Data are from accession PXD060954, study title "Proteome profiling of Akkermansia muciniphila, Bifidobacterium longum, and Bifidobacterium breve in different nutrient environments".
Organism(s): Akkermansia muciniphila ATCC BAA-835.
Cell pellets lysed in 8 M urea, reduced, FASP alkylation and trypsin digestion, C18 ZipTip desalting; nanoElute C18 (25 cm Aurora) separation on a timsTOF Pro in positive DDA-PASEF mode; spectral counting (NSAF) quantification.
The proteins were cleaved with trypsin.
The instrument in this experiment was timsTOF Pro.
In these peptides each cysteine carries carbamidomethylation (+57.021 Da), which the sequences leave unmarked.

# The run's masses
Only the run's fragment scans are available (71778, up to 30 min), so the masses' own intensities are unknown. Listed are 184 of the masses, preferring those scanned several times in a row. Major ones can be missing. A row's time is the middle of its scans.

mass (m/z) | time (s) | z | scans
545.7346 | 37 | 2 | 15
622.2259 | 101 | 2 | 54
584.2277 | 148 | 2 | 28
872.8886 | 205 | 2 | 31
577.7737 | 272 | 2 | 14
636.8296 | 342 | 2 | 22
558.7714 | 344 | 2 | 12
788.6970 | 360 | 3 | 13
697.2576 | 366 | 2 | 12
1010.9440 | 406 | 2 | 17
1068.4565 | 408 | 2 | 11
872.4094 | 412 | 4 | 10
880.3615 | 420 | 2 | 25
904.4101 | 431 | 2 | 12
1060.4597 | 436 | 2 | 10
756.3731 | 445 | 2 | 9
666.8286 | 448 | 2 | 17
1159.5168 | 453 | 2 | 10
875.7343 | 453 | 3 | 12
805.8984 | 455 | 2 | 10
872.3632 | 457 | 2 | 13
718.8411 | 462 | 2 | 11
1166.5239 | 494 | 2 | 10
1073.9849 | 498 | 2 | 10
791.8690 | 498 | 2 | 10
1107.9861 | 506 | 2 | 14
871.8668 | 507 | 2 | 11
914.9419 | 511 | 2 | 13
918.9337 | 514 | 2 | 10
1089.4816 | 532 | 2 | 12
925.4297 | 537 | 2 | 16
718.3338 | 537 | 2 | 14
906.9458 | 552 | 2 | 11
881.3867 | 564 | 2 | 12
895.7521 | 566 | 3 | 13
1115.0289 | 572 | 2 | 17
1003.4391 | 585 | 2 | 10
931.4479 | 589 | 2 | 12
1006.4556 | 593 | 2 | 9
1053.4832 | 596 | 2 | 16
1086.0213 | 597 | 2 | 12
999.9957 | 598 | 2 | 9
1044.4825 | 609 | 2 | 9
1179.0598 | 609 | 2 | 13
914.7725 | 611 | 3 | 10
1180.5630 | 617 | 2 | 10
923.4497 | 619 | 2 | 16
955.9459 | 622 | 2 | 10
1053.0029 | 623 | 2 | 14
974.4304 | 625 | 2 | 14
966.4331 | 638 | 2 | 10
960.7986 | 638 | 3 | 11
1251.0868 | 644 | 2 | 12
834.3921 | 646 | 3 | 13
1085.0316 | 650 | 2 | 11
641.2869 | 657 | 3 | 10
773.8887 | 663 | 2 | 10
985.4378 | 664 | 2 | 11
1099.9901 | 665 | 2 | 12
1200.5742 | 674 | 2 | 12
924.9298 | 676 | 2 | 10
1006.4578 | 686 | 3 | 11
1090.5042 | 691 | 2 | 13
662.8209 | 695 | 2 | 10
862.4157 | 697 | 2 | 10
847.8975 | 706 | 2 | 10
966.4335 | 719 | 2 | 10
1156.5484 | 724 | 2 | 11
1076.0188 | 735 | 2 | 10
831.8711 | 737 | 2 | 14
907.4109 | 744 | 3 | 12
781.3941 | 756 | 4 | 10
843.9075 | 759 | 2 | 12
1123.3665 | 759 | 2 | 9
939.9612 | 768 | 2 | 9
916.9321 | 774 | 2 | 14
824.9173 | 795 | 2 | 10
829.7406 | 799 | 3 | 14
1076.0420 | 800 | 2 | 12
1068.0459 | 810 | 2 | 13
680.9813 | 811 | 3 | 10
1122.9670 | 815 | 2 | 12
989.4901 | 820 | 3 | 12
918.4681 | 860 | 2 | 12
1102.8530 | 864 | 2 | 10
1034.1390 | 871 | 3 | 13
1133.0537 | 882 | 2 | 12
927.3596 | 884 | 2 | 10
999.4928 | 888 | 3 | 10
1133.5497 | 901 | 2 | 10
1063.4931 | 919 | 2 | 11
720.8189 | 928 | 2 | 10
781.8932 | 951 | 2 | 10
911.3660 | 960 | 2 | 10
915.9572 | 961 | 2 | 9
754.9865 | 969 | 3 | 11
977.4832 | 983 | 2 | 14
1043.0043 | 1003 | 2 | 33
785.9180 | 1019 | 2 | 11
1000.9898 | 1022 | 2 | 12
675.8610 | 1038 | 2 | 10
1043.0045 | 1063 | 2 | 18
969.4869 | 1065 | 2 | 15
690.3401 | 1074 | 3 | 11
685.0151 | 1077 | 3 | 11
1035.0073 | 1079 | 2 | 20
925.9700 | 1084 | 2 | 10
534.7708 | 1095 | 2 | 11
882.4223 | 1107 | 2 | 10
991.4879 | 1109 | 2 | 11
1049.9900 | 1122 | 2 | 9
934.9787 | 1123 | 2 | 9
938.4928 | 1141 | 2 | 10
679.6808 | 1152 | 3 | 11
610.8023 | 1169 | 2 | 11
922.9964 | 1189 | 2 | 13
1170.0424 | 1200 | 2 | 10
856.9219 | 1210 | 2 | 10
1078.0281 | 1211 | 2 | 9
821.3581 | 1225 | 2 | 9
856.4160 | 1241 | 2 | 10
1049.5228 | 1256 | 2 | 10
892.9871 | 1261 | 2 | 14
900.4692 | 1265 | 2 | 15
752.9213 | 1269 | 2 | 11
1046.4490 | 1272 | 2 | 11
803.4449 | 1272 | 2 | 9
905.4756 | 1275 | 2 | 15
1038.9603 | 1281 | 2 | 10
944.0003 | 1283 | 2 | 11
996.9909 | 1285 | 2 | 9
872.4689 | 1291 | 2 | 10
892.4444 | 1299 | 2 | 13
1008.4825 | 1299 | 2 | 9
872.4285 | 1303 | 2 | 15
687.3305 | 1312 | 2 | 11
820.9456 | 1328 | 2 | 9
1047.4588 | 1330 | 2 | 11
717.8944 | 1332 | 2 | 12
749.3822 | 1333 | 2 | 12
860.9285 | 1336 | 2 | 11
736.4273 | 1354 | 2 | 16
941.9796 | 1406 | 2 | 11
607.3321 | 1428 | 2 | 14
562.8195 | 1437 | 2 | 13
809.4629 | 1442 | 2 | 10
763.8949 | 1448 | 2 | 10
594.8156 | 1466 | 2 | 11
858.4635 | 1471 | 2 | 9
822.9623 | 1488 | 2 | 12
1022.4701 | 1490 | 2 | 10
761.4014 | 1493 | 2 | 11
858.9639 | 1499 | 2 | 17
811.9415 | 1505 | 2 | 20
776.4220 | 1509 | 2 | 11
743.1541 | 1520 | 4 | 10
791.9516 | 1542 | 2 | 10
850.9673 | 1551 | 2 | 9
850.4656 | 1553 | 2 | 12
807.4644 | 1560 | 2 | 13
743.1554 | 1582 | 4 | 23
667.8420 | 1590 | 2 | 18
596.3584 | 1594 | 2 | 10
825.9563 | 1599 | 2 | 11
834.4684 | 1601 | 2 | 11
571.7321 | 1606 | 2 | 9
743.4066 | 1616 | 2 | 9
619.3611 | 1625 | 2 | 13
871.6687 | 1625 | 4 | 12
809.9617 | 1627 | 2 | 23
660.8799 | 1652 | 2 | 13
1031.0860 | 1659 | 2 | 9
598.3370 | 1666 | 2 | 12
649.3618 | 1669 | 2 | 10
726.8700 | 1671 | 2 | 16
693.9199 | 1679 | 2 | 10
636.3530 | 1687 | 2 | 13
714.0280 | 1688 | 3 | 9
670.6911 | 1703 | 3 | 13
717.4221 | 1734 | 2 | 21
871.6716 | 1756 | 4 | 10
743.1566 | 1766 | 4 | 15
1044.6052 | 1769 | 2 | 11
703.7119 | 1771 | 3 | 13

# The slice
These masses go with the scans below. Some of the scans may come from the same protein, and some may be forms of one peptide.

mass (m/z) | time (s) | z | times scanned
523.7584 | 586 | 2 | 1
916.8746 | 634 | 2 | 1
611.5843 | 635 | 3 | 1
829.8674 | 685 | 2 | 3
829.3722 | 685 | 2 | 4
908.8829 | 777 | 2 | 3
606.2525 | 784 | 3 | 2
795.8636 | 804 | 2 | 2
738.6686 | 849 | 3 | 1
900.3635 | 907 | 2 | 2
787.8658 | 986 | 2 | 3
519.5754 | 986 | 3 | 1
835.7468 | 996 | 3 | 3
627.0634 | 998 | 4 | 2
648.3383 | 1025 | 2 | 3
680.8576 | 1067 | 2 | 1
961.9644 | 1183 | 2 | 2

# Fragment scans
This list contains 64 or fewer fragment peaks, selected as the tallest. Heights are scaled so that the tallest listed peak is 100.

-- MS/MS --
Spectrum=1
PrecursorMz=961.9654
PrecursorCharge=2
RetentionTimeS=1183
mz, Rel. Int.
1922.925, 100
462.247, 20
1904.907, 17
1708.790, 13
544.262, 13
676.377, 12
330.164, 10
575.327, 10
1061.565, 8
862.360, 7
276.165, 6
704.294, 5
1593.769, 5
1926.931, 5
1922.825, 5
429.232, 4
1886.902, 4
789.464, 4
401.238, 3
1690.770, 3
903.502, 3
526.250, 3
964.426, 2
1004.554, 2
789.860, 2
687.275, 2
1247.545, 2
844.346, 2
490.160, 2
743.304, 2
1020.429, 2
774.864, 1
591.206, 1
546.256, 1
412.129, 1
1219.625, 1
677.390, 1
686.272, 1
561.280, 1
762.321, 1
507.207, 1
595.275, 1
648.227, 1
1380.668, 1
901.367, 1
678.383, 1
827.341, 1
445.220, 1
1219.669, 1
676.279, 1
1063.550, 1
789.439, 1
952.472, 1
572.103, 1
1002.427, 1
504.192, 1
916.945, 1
Match: TIDVDCGTGTNITLWTR, confident
Protein: Ferredoxin (Amuc_1611, B2ULY7)
Fragment matches:
276.165,y2
462.247,y3
575.327,y4
676.377,y5
789.464,y6
903.502,y7
1004.554,y8
1061.565,y9
1219.625,y11
1593.769,y14
1708.790,y15
330.164,b3
429.232,b4
544.262,b5
704.294,b6
862.360,b8
1020.429,b10
1247.545,b12
445.220,y3-NH3
1690.770,y15-H2O
526.250,b5-H2O
686.272,b6-H2O
743.304,b7-H2O
844.346,b8-H2O
901.367,b9-H2O
1002.427,b10-H2O
401.238,a4
1922.925,prec
490.160,int DVDC

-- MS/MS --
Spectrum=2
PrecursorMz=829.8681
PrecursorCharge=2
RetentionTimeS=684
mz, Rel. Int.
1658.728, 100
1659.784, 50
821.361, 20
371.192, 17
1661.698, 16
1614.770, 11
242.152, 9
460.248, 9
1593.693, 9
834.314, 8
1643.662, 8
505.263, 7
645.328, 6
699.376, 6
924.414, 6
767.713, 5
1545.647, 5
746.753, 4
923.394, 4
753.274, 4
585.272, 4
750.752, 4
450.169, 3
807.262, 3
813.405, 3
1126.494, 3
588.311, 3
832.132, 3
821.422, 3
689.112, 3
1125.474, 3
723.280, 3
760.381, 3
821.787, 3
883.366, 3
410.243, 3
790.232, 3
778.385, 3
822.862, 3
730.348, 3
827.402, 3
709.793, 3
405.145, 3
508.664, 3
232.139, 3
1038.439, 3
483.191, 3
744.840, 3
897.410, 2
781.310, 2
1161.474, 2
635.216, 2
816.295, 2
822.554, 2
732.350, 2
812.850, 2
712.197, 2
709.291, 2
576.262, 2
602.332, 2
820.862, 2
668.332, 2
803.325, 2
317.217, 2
Match: LQEYSN(deam)DYGQVEGR, tentative
Protein: Ferredoxin (Amuc_1611, B2ULY7), if the peptide is right
Fragment matches:
232.139,y2
460.248,y4
588.311,y5
645.328,y6
1038.439,y9
1125.474,y10
709.291,y12(2+)
1545.647,y13
242.152,b2
371.192,b3
834.314,b7-NH3
820.862,prec-H2O(2+)
821.361,prec-NH3(2+)
1658.728,prec
709.793,y12(2+) 13C

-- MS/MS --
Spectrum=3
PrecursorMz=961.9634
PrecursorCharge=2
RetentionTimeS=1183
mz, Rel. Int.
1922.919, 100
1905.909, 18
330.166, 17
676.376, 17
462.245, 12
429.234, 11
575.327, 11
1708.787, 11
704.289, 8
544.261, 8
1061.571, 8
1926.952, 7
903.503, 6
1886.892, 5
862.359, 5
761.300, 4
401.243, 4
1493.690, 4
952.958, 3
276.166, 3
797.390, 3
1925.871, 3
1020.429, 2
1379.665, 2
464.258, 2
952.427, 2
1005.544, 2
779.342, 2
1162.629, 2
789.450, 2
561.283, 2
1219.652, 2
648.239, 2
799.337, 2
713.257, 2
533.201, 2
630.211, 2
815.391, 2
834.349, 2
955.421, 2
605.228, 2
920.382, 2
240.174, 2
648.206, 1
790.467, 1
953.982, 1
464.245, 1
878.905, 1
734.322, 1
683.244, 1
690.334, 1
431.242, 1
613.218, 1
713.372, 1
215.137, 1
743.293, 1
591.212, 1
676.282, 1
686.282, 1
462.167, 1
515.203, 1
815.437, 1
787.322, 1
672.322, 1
Same precursor as scan 1 and at about the same time. Recurring here: that scan's y3, y4, y5, y6, y7, y9, y11 and y15.
Match: TIDVDCGTGTNITLWTR, confident
Protein: Ferredoxin (Amuc_1611, B2ULY7)
Fragment matches:
276.166,y2
462.245,y3
575.327,y4
676.376,y5
789.450,y6
903.503,y7
1061.571,y9
1162.629,y10
1219.652,y11
1379.665,y12
690.334,y12(2+)
797.390,y14(2+)
1708.787,y15
215.137,b2
330.166,b3
429.234,b4
544.261,b5
704.289,b6
761.300,b7
862.359,b8
1020.429,b10
686.282,b6-H2O
743.293,b7-H2O
952.958,prec-H2O(2+)
1922.919,prec

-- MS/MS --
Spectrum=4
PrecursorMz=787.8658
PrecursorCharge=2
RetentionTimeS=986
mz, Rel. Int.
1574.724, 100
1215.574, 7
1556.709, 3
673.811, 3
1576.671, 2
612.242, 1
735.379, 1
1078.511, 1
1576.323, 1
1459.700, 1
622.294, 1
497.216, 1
Match: DIMHDEVLTMSQR, leaning; or DIMHDEVLTM(ox)AQR, doubtful
More than one peptide fits the precursor and some of the fragments.
Protein: Ferredoxin (Amuc_1611, B2ULY7), if the peptide is right
Fragment matches for the leading candidate:
622.294,y5
735.379,y6
1078.511,y9
1215.574,y10
673.811,y11(2+)
1459.700,y12
497.216,b4
612.242,b5
1574.724,prec

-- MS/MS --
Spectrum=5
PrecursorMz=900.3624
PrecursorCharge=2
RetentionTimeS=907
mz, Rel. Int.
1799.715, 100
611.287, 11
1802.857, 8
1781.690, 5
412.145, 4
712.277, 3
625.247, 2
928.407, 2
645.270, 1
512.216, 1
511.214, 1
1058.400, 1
Match: (pyro)-QNDAVNSCWMPDSHR, confident
Protein: Ferredoxin (Amuc_1611, B2ULY7)
Fragment matches:
611.287,y5
928.407,y7
412.145,b4
511.214,b5
1058.400,b9
1799.715,prec

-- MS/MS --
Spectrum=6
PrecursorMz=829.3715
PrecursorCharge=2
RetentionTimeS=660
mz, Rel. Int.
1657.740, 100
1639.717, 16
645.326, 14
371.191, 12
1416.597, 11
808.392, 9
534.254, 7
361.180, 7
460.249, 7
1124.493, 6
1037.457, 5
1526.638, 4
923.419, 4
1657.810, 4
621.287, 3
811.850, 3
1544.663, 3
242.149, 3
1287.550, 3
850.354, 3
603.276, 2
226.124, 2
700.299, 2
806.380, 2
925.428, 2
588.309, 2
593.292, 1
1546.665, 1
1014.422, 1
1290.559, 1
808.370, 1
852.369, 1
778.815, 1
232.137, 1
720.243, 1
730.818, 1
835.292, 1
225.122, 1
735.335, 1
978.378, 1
Match: LQEYSNDYGQVEGR, confident
Protein: Ferredoxin (Amuc_1611, B2ULY7)
Fragment matches:
232.137,y2
361.180,y3
460.249,y4
588.309,y5
645.326,y6
808.392,y7
923.419,y8
1037.457,y9
1124.493,y10
1287.550,y11
1416.597,y12
1544.663,y13
242.149,b2
371.191,b3
534.254,b4
621.287,b5
735.335,b6
850.354,b7
1526.638,y13-H2O
225.122,b2-NH3
603.276,b5-H2O
593.292,a5
1657.740,prec

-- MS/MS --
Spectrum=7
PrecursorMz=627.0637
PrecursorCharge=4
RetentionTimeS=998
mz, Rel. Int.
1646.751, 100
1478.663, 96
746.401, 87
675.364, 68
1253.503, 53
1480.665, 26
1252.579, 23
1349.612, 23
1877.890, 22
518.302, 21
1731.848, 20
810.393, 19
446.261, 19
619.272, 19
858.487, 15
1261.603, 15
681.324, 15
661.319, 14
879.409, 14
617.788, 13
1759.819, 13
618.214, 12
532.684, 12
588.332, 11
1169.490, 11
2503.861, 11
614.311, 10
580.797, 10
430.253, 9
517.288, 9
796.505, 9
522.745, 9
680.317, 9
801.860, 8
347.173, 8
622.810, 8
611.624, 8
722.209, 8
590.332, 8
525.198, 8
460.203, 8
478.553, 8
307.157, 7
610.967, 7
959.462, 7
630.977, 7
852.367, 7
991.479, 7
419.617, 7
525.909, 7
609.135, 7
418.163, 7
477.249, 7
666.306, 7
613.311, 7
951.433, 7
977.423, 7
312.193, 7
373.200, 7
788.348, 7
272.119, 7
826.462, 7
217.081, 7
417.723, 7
Match: TDAEAPHRPSTWEPALASAAEAVK, fairly confident
Protein: Ferredoxin (Amuc_1611, B2ULY7)
Fragment matches:
446.261,y4
517.288,y5
588.332,y6
675.364,y7
746.401,y8
430.253,y9(2+)
217.081,b2
1349.612,b12
1478.663,b13
788.348,b14(2+)
525.909,b14(3+)
1646.751,b15
1759.819,b16
610.967,b17(3+)
959.462,b18(2+)
522.745,b10-H2O(2+)
666.306,b12-H2O(2+)
1731.848,a16
622.810,prec-NH3(4+)

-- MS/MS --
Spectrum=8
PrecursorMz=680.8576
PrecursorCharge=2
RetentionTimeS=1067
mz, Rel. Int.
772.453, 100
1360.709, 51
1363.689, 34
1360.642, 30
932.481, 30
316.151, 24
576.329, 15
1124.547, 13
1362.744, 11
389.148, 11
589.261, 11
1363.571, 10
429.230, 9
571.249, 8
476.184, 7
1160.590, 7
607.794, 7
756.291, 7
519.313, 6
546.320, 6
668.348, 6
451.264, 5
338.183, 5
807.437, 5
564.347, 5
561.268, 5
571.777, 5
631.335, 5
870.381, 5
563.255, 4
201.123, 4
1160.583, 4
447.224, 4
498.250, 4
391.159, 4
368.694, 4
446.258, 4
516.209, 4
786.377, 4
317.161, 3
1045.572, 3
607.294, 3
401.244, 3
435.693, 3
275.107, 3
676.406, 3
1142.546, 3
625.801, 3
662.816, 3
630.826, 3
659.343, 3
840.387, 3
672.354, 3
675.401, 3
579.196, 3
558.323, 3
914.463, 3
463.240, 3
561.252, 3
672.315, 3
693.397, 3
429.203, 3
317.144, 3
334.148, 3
Match: TVDLCPVGALTSK, confident
Protein: Ferredoxin (Amuc_1611, B2ULY7)
Fragment matches:
519.313,y5
576.329,y6
675.401,y7
772.453,y8
932.481,y9
1045.572,y10
1160.590,y11
201.123,b2
316.151,b3
429.230,b4
589.261,b5
558.323,y6-H2O
914.463,y9-H2O
571.249,b5-H2O
561.268,a5
672.354,prec-NH3(2+)
1360.709,prec
389.148,int DLC

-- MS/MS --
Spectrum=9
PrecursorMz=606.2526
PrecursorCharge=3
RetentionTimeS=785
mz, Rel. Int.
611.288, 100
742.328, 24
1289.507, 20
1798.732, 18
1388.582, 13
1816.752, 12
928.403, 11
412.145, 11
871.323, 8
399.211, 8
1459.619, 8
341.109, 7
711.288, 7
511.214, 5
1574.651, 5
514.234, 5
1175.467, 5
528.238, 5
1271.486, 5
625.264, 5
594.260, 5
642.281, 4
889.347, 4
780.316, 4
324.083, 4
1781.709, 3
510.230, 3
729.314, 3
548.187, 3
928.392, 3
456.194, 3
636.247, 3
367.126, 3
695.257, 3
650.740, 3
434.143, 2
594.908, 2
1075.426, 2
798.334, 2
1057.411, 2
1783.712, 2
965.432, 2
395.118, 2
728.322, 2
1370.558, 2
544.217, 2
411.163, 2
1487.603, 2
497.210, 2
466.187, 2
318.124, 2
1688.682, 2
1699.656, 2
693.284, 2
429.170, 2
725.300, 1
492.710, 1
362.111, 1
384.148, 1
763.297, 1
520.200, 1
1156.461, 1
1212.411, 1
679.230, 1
Against scan 5, the neutral mass is about 17.03 Da heavier. Recurring here: that scan's y5 and y7. Moved by the same mass: that scan's b4 to 429.170, b5 to 528.238, b9 to 1075.426.
Match: QNDAVNSCWMPDSHR, confident
Protein: Ferredoxin (Amuc_1611, B2ULY7)
Fragment matches:
399.211,y3
514.234,y4
611.288,y5
742.328,y6
928.403,y7
1175.467,y9
1289.507,y10
1388.582,y11
1459.619,y12
1574.651,y13
1688.682,y14
429.170,b4
528.238,b5
642.281,b6
729.314,b7
889.347,b8
1075.426,b9
497.210,y4-NH3
594.260,y5-NH3
725.300,y6-NH3
456.194,y7-NH3(2+)
1271.486,y10-H2O
636.247,y10-H2O(2+)
1370.558,y11-H2O
341.109,b3-NH3
411.163,b4-H2O
412.145,b4-NH3
510.230,b5-H2O
511.214,b5-NH3
625.264,b6-NH3
871.323,b8-H2O
1057.411,b9-H2O
1816.752,prec
318.124,int WM
362.111,int NSC
548.187,int NSCW

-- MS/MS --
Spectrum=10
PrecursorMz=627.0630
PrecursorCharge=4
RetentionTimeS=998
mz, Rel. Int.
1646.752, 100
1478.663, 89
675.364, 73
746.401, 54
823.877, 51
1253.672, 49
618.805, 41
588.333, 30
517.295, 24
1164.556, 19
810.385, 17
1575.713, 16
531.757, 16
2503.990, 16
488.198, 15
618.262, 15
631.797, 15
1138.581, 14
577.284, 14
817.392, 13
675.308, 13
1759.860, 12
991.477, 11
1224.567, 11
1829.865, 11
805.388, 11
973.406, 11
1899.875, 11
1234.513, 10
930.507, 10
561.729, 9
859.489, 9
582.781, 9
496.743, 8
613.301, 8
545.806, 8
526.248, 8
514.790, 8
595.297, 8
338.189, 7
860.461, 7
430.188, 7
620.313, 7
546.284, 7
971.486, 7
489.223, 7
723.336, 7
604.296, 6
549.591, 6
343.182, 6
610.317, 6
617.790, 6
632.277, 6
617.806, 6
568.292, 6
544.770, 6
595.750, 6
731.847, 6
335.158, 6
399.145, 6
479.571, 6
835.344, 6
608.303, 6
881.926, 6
The same precursor as scan 7 and at about the same time. Recurring here: that scan's b13, b15, y5, y6, y7 and y8.
Match: TDAEAPHRPSTWEPALASAAEAVK, fairly confident
Protein: Ferredoxin (Amuc_1611, B2ULY7)
Fragment matches:
517.295,y5
588.333,y6
675.364,y7
338.189,y7(2+)
746.401,y8
859.489,y9
930.507,y10
488.198,b5
531.757,b10(2+)
675.308,b12(2+)
1478.663,b13
1575.713,b14
1646.752,b15
823.877,b15(2+)
549.591,b15(3+)
1759.860,b16
399.145,b4-H2O
1899.875,b18-H2O

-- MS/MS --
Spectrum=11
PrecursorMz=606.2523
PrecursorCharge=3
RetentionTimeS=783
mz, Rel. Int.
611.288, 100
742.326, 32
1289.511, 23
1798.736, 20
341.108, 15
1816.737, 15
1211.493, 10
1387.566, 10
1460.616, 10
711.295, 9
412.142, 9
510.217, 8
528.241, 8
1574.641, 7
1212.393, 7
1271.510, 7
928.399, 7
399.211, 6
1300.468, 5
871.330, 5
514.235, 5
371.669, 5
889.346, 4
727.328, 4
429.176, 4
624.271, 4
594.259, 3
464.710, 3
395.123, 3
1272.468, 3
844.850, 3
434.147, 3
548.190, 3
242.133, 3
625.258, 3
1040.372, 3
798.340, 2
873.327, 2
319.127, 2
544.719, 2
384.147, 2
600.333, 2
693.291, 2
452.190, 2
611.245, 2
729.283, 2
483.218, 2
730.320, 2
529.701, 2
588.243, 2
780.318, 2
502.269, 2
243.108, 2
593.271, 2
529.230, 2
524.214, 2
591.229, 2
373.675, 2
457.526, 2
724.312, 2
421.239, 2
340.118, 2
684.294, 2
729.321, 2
The same precursor as scan 9 and at about the same time. The peaks in common include that scan's b8, y3, y4, y5, y6, y7, y10 and y13.
Match: QNDAVNSCWMPDSHR, confident
Protein: Ferredoxin (Amuc_1611, B2ULY7)
Fragment matches:
399.211,y3
514.235,y4
611.288,y5
742.326,y6
371.669,y6(2+)
928.399,y7
464.710,y7(2+)
544.719,y8(2+)
588.243,y9(2+)
1289.511,y10
730.320,y12(2+)
1574.641,y13
844.850,y14(2+)
243.108,b2
429.176,b4
528.241,b5
729.321,b7
889.346,b8
593.271,y5-H2O
594.259,y5-NH3
724.312,y6-H2O
1271.510,y10-H2O
1272.468,y10-NH3
341.108,b3-NH3
412.142,b4-NH3
624.271,b6-H2O
625.258,b6-NH3
711.295,b7-H2O
871.330,b8-H2O
1816.737,prec
434.147,int SCW
548.190,int NSCW

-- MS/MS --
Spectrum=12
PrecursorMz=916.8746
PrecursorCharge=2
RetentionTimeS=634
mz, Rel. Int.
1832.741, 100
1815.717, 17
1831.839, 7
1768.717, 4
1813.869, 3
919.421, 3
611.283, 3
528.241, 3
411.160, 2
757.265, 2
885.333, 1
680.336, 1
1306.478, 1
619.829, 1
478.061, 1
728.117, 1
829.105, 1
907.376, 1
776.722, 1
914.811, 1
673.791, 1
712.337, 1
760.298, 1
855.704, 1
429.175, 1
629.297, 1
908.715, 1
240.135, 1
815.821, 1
Compared with scan 9, the neutral mass is about 16.00 Da heavier. Shared peaks include scan 9's b4, b5 and y5.
Match: QNDAVNSCWM(ox)PDSHR, tentative
Protein: Ferredoxin (Amuc_1611, B2ULY7), if the peptide is right
Fragment matches:
611.283,y5
429.175,b4
528.241,b5
411.160,b4-H2O
1832.741,prec

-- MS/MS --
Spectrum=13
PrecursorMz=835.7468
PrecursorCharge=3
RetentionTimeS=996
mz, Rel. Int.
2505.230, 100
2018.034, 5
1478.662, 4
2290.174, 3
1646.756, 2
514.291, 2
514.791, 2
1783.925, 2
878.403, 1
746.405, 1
Same neutral mass as scan 10, at another charge and at about the same time. Shared peaks include scan 10's b13, b15 and y8.
Match: TDAEAPHRPSTWEPALASAAEAVK, fairly confident
Protein: Ferredoxin (Amuc_1611, B2ULY7)
Fragment matches:
746.405,y8
514.291,y11(2+)
1783.925,y17
2018.034,y19
878.403,b8
1478.662,b13
1646.756,b15
2505.230,prec
514.791,y11(2+) 13C

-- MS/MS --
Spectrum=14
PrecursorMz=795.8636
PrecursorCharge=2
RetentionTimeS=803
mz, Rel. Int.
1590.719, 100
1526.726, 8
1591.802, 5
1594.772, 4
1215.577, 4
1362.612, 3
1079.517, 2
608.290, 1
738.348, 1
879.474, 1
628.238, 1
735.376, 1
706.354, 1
Match: DIM(ox)HDEVLTMSQR, fairly confident
Protein: Ferredoxin (Amuc_1611, B2ULY7)
Fragment matches:
735.376,y6
1215.577,y10
608.290,y10(2+)
1362.612,y11
738.348,y12(2+)
628.238,b5
706.354,y12-CH4SO(2+)
1590.719,prec

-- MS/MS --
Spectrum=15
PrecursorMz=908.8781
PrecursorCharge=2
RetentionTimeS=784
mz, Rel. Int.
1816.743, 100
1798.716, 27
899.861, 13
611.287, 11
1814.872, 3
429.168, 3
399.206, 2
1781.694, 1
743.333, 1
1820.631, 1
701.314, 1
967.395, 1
Same neutral mass as scan 9, in a different charge state and at about the same time. The peaks in common include scan 9's b4, y3 and y5.
Match: QNDAVNSCWMPDSHR, tentative
Protein: Ferredoxin (Amuc_1611, B2ULY7), if the peptide is right
Fragment matches:
399.206,y3
611.287,y5
429.168,b4
899.861,prec-H2O(2+)
1816.743,prec

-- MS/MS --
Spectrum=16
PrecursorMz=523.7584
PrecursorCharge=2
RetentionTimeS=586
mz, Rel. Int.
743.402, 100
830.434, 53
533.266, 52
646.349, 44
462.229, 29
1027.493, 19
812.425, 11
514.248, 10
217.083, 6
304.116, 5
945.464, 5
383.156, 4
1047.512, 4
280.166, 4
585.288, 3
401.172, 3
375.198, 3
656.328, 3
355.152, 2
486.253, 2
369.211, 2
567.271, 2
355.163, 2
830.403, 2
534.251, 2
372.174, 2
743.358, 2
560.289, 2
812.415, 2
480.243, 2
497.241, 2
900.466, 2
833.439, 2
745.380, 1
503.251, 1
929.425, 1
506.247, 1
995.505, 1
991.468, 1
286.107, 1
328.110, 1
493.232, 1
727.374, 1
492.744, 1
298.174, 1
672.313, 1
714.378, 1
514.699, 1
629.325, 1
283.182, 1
Match: TDSPLASEAR, confident
Protein: Ferredoxin (Amuc_1611, B2ULY7)
Fragment matches:
375.198,y3
462.229,y4
533.266,y5
646.349,y6
743.402,y7
830.434,y8
945.464,y9
217.083,b2
304.116,b3
401.172,b4
514.248,b5
585.288,b6
672.313,b7
629.325,y6-NH3
812.425,y8-H2O
286.107,b3-H2O
383.156,b4-H2O
567.271,b6-H2O
486.253,a5
280.166,int SPL-H2O
298.174,int SPL
369.211,int SPLA

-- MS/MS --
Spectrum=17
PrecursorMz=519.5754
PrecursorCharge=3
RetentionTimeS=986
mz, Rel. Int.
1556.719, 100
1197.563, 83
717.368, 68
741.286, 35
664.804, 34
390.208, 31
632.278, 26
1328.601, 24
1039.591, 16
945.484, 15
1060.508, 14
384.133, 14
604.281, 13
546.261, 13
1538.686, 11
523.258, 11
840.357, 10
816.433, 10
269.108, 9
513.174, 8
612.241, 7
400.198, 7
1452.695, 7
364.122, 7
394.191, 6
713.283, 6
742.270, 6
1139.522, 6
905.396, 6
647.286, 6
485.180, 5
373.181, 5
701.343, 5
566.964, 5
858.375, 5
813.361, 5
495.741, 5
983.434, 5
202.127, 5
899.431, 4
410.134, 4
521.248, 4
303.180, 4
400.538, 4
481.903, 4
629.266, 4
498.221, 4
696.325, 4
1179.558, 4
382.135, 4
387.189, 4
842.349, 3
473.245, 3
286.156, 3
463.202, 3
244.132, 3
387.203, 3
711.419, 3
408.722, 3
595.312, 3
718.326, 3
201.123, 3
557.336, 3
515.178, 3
Match: DIMHDEVLT(-h2o)MSQR, fairly confident
Protein: Ferredoxin (Amuc_1611, B2ULY7)
Fragment matches:
303.180,y2
390.208,y3
521.248,y4
604.281,y5
717.368,y6
816.433,y7
408.722,y7(2+)
945.484,y8
473.245,y8(2+)
1060.508,y9
1197.563,y10
1328.601,y11
664.804,y11(2+)
612.241,b5
741.286,b6
840.357,b7
373.181,y3-NH3
1179.558,y10-H2O
201.123,a2
1556.719,prec
269.108,int MH
364.122,int HDE-H2O
382.135,int HDE
384.133,int MHD
513.174,int MHDE

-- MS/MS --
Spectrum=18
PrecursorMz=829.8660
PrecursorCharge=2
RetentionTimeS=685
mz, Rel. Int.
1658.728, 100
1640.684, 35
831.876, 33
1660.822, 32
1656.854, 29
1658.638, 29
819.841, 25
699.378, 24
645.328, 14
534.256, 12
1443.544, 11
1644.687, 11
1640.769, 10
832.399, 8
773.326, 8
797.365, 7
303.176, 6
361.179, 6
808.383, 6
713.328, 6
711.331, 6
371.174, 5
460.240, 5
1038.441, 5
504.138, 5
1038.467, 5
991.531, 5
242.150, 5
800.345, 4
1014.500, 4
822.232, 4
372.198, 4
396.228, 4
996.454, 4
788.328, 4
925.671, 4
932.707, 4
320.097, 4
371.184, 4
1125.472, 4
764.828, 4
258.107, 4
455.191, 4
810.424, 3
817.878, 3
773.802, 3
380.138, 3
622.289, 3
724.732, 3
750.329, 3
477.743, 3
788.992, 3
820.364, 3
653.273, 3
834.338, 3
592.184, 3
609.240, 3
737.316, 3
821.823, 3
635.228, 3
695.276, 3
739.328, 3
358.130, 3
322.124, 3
Against scan 6, this peptide measures about 0.99 Da heavier. Shared peaks include scan 6's b2, b3, b4, y3, y4, y6 and y7. Moved by the same mass: that scan's y9 to 1038.441, y10 to 1125.472.
Match: LQEYSN(deam)DYGQVEGR, fairly confident
Protein: Ferredoxin (Amuc_1611, B2ULY7)
Fragment matches:
361.179,y3
460.240,y4
645.328,y6
808.383,y7
1038.441,y9
1125.472,y10
773.326,y13(2+)
242.150,b2
371.184,b3
534.256,b4
1658.728,prec

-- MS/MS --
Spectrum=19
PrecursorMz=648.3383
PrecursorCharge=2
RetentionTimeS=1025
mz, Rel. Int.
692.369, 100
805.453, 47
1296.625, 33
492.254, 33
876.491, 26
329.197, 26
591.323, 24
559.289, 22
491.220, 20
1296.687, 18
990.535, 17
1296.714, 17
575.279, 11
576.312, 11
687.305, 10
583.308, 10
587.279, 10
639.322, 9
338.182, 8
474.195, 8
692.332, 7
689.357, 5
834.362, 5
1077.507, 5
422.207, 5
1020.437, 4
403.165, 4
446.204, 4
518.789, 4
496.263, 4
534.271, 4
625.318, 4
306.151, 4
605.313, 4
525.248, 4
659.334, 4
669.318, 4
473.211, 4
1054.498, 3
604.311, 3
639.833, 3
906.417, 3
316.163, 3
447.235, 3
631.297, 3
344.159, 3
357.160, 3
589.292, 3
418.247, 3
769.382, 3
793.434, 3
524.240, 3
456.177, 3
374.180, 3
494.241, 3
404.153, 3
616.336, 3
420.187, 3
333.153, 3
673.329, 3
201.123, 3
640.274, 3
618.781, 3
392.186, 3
Match: GTFNAITVYPGR, confident
Protein: Ferredoxin (Amuc_1611, B2ULY7)
Fragment matches:
329.197,y3
492.254,y4
591.323,y5
692.369,y6
805.453,y7
876.491,y8
990.535,y9
420.187,b4
491.220,b5
604.311,b6
403.165,b4-NH3
473.211,b5-H2O
474.195,b5-NH3
587.279,b6-NH3
576.312,a6
639.833,prec-NH3(2+)
201.123,int TV
333.153,int FNA

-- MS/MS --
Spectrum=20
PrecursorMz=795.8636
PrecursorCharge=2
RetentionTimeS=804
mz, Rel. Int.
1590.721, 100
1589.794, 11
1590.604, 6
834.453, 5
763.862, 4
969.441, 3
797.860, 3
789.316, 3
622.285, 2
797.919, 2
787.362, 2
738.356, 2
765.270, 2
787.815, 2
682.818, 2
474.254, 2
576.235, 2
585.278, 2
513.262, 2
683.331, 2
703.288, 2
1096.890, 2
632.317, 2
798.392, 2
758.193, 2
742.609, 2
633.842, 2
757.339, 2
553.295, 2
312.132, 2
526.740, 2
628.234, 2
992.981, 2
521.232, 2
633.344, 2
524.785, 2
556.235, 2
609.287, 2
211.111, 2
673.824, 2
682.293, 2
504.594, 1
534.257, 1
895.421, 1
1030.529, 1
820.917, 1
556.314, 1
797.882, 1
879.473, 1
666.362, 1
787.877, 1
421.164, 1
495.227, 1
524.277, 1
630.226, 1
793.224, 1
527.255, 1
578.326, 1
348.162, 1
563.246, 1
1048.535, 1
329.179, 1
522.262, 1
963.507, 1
Match: DIM(ox)HDEVLTMSQR, doubtful
Protein: Ferredoxin (Amuc_1611, B2ULY7), if the peptide is right
Fragment matches:
834.453,y7
963.507,y8
738.356,y12(2+)
628.234,b5
969.441,b8
211.111,b2-H2O
526.740,b9-H2O(2+)
348.162,a3
787.362,prec-NH3(2+)

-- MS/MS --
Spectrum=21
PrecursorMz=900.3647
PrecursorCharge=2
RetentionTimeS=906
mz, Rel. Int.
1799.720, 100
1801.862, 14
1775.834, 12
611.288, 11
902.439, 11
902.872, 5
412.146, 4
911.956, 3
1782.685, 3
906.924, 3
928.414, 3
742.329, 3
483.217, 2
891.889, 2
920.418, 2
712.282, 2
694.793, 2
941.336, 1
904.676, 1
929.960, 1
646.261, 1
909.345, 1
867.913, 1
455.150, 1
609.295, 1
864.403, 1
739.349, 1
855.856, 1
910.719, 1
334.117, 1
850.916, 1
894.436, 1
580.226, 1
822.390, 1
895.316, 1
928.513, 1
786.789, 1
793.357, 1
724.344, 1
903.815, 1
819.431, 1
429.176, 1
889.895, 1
Same precursor as scan 5 and at about the same time. Recurring here: that scan's b4, y5 and y7.
Match: (pyro)-QNDAVNSCWMPDSHR, fairly confident
Protein: Ferredoxin (Amuc_1611, B2ULY7)
Fragment matches:
611.288,y5
742.329,y6
928.414,y7
694.793,y11(2+)
412.146,b4
712.282,b7
1799.720,prec

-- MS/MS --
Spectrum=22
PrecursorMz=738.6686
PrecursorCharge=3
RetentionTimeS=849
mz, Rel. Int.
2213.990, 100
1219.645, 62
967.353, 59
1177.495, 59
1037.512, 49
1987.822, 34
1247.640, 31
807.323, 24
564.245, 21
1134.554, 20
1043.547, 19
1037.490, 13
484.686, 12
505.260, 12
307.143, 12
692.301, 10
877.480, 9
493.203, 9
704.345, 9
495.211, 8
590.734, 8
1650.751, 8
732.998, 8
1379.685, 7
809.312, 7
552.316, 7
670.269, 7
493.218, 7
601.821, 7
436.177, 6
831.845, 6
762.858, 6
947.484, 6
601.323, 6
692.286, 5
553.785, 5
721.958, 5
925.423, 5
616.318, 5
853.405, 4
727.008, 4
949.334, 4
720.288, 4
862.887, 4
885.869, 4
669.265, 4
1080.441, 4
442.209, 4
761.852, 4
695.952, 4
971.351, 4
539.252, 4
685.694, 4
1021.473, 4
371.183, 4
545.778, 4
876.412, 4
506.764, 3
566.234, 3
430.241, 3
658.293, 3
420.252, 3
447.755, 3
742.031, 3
Match: LLTSHPLDCPICDQAGECK, confident
Protein: Ferredoxin (Amuc_1611, B2ULY7)
Fragment matches:
307.143,y2
493.203,y4
564.245,y5
692.301,y6
807.323,y7
967.353,y8
1080.441,y9
1177.495,y10
669.265,y11(2+)
831.845,y14(2+)
1987.822,y17
552.316,b5
877.480,b8
1037.512,b9
1134.554,b10
1247.640,b11
704.345,b12(2+)
761.852,b13(2+)
1650.751,b14
949.334,y8-H2O
430.241,b8-H2O(2+)
1219.645,a11
732.998,prec-NH3(3+)
2213.990,prec

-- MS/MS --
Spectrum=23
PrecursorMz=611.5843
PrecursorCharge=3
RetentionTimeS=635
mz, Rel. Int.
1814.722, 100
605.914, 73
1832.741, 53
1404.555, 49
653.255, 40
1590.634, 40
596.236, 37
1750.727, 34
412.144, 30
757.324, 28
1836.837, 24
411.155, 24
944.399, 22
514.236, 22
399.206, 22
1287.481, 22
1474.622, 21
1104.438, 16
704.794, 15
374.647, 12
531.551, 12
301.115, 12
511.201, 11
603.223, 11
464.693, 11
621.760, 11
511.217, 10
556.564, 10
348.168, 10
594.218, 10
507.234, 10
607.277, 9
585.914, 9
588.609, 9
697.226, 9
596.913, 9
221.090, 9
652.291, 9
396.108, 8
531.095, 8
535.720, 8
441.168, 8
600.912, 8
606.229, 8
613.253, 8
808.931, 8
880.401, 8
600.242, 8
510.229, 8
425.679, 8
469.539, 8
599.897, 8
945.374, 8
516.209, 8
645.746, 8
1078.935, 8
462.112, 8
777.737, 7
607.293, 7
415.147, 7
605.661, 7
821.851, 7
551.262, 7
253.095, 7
Relative to scan 9, the neutral mass is about 16.00 Da heavier. The peaks in common include scan 9's y3 and y4. Shifted by that mass: that scan's y7 to 944.399, y11 to 1404.555, y13 to 1590.634.
Match: QNDAVNSCWM(ox)PDSHR, confident
Protein: Ferredoxin (Amuc_1611, B2ULY7)
Fragment matches:
399.206,y3
514.236,y4
944.399,y7
1104.438,y8
596.236,y9(2+)
653.255,y10(2+)
1404.555,y11
1590.634,y13
880.401,y7-CH4SO
1287.481,y10-H2O
411.155,b4-H2O
412.144,b4-NH3
510.229,b5-H2O
511.217,b5-NH3
605.914,prec-NH3(3+)
1832.741,prec
301.115,int NDA

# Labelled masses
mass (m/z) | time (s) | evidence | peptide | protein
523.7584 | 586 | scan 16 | TDSPLASEAR | Ferredoxin (B2ULY7)
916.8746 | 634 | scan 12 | QNDAVNSCWM(ox)PDSHR (uncertain) | Ferredoxin (B2ULY7), if the peptide is right
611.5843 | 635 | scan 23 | QNDAVNSCWM(ox)PDSHR | Ferredoxin (B2ULY7)
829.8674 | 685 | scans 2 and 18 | LQEYSN(deam)DYGQVEGR | Ferredoxin (B2ULY7)
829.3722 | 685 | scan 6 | LQEYSNDYGQVEGR | Ferredoxin (B2ULY7)
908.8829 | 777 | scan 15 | QNDAVNSCWMPDSHR (uncertain) | Ferredoxin (B2ULY7), if the peptide is right
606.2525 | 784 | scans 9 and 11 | QNDAVNSCWMPDSHR | Ferredoxin (B2ULY7)
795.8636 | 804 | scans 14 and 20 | DIM(ox)HDEVLTMSQR | Ferredoxin (B2ULY7)
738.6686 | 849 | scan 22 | LLTSHPLDCPICDQAGECK | Ferredoxin (B2ULY7)
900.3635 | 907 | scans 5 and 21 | (pyro)-QNDAVNSCWMPDSHR | Ferredoxin (B2ULY7)
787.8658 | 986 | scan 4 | DIMHDEVLTMSQR (uncertain) | Ferredoxin (B2ULY7), if the peptide is right
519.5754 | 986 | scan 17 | DIMHDEVLT(-h2o)MSQR | Ferredoxin (B2ULY7)
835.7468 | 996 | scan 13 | TDAEAPHRPSTWEPALASAAEAVK | Ferredoxin (B2ULY7)
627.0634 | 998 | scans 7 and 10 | TDAEAPHRPSTWEPALASAAEAVK | Ferredoxin (B2ULY7)
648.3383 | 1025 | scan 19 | GTFNAITVYPGR | Ferredoxin (B2ULY7)
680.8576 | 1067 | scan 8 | TVDLCPVGALTSK | Ferredoxin (B2ULY7)
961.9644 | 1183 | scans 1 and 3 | TIDVDCGTGTNITLWTR | Ferredoxin (B2ULY7)

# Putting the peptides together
- Scans 1, 3, 5, 6, 7, 8, 9, 10, 11, 13, 14, 16, 17, 18, 19, 21, 22 and 23: 9 peptides of Ferredoxin (Amuc_1611, B2ULY7). These scans cover residues 95-104, 111-143, 180-204, 214-226, 242-258, 269-283 and 302-325 of its 560 residues. Scans 2, 4, 12, 15 and 20 may belong here too.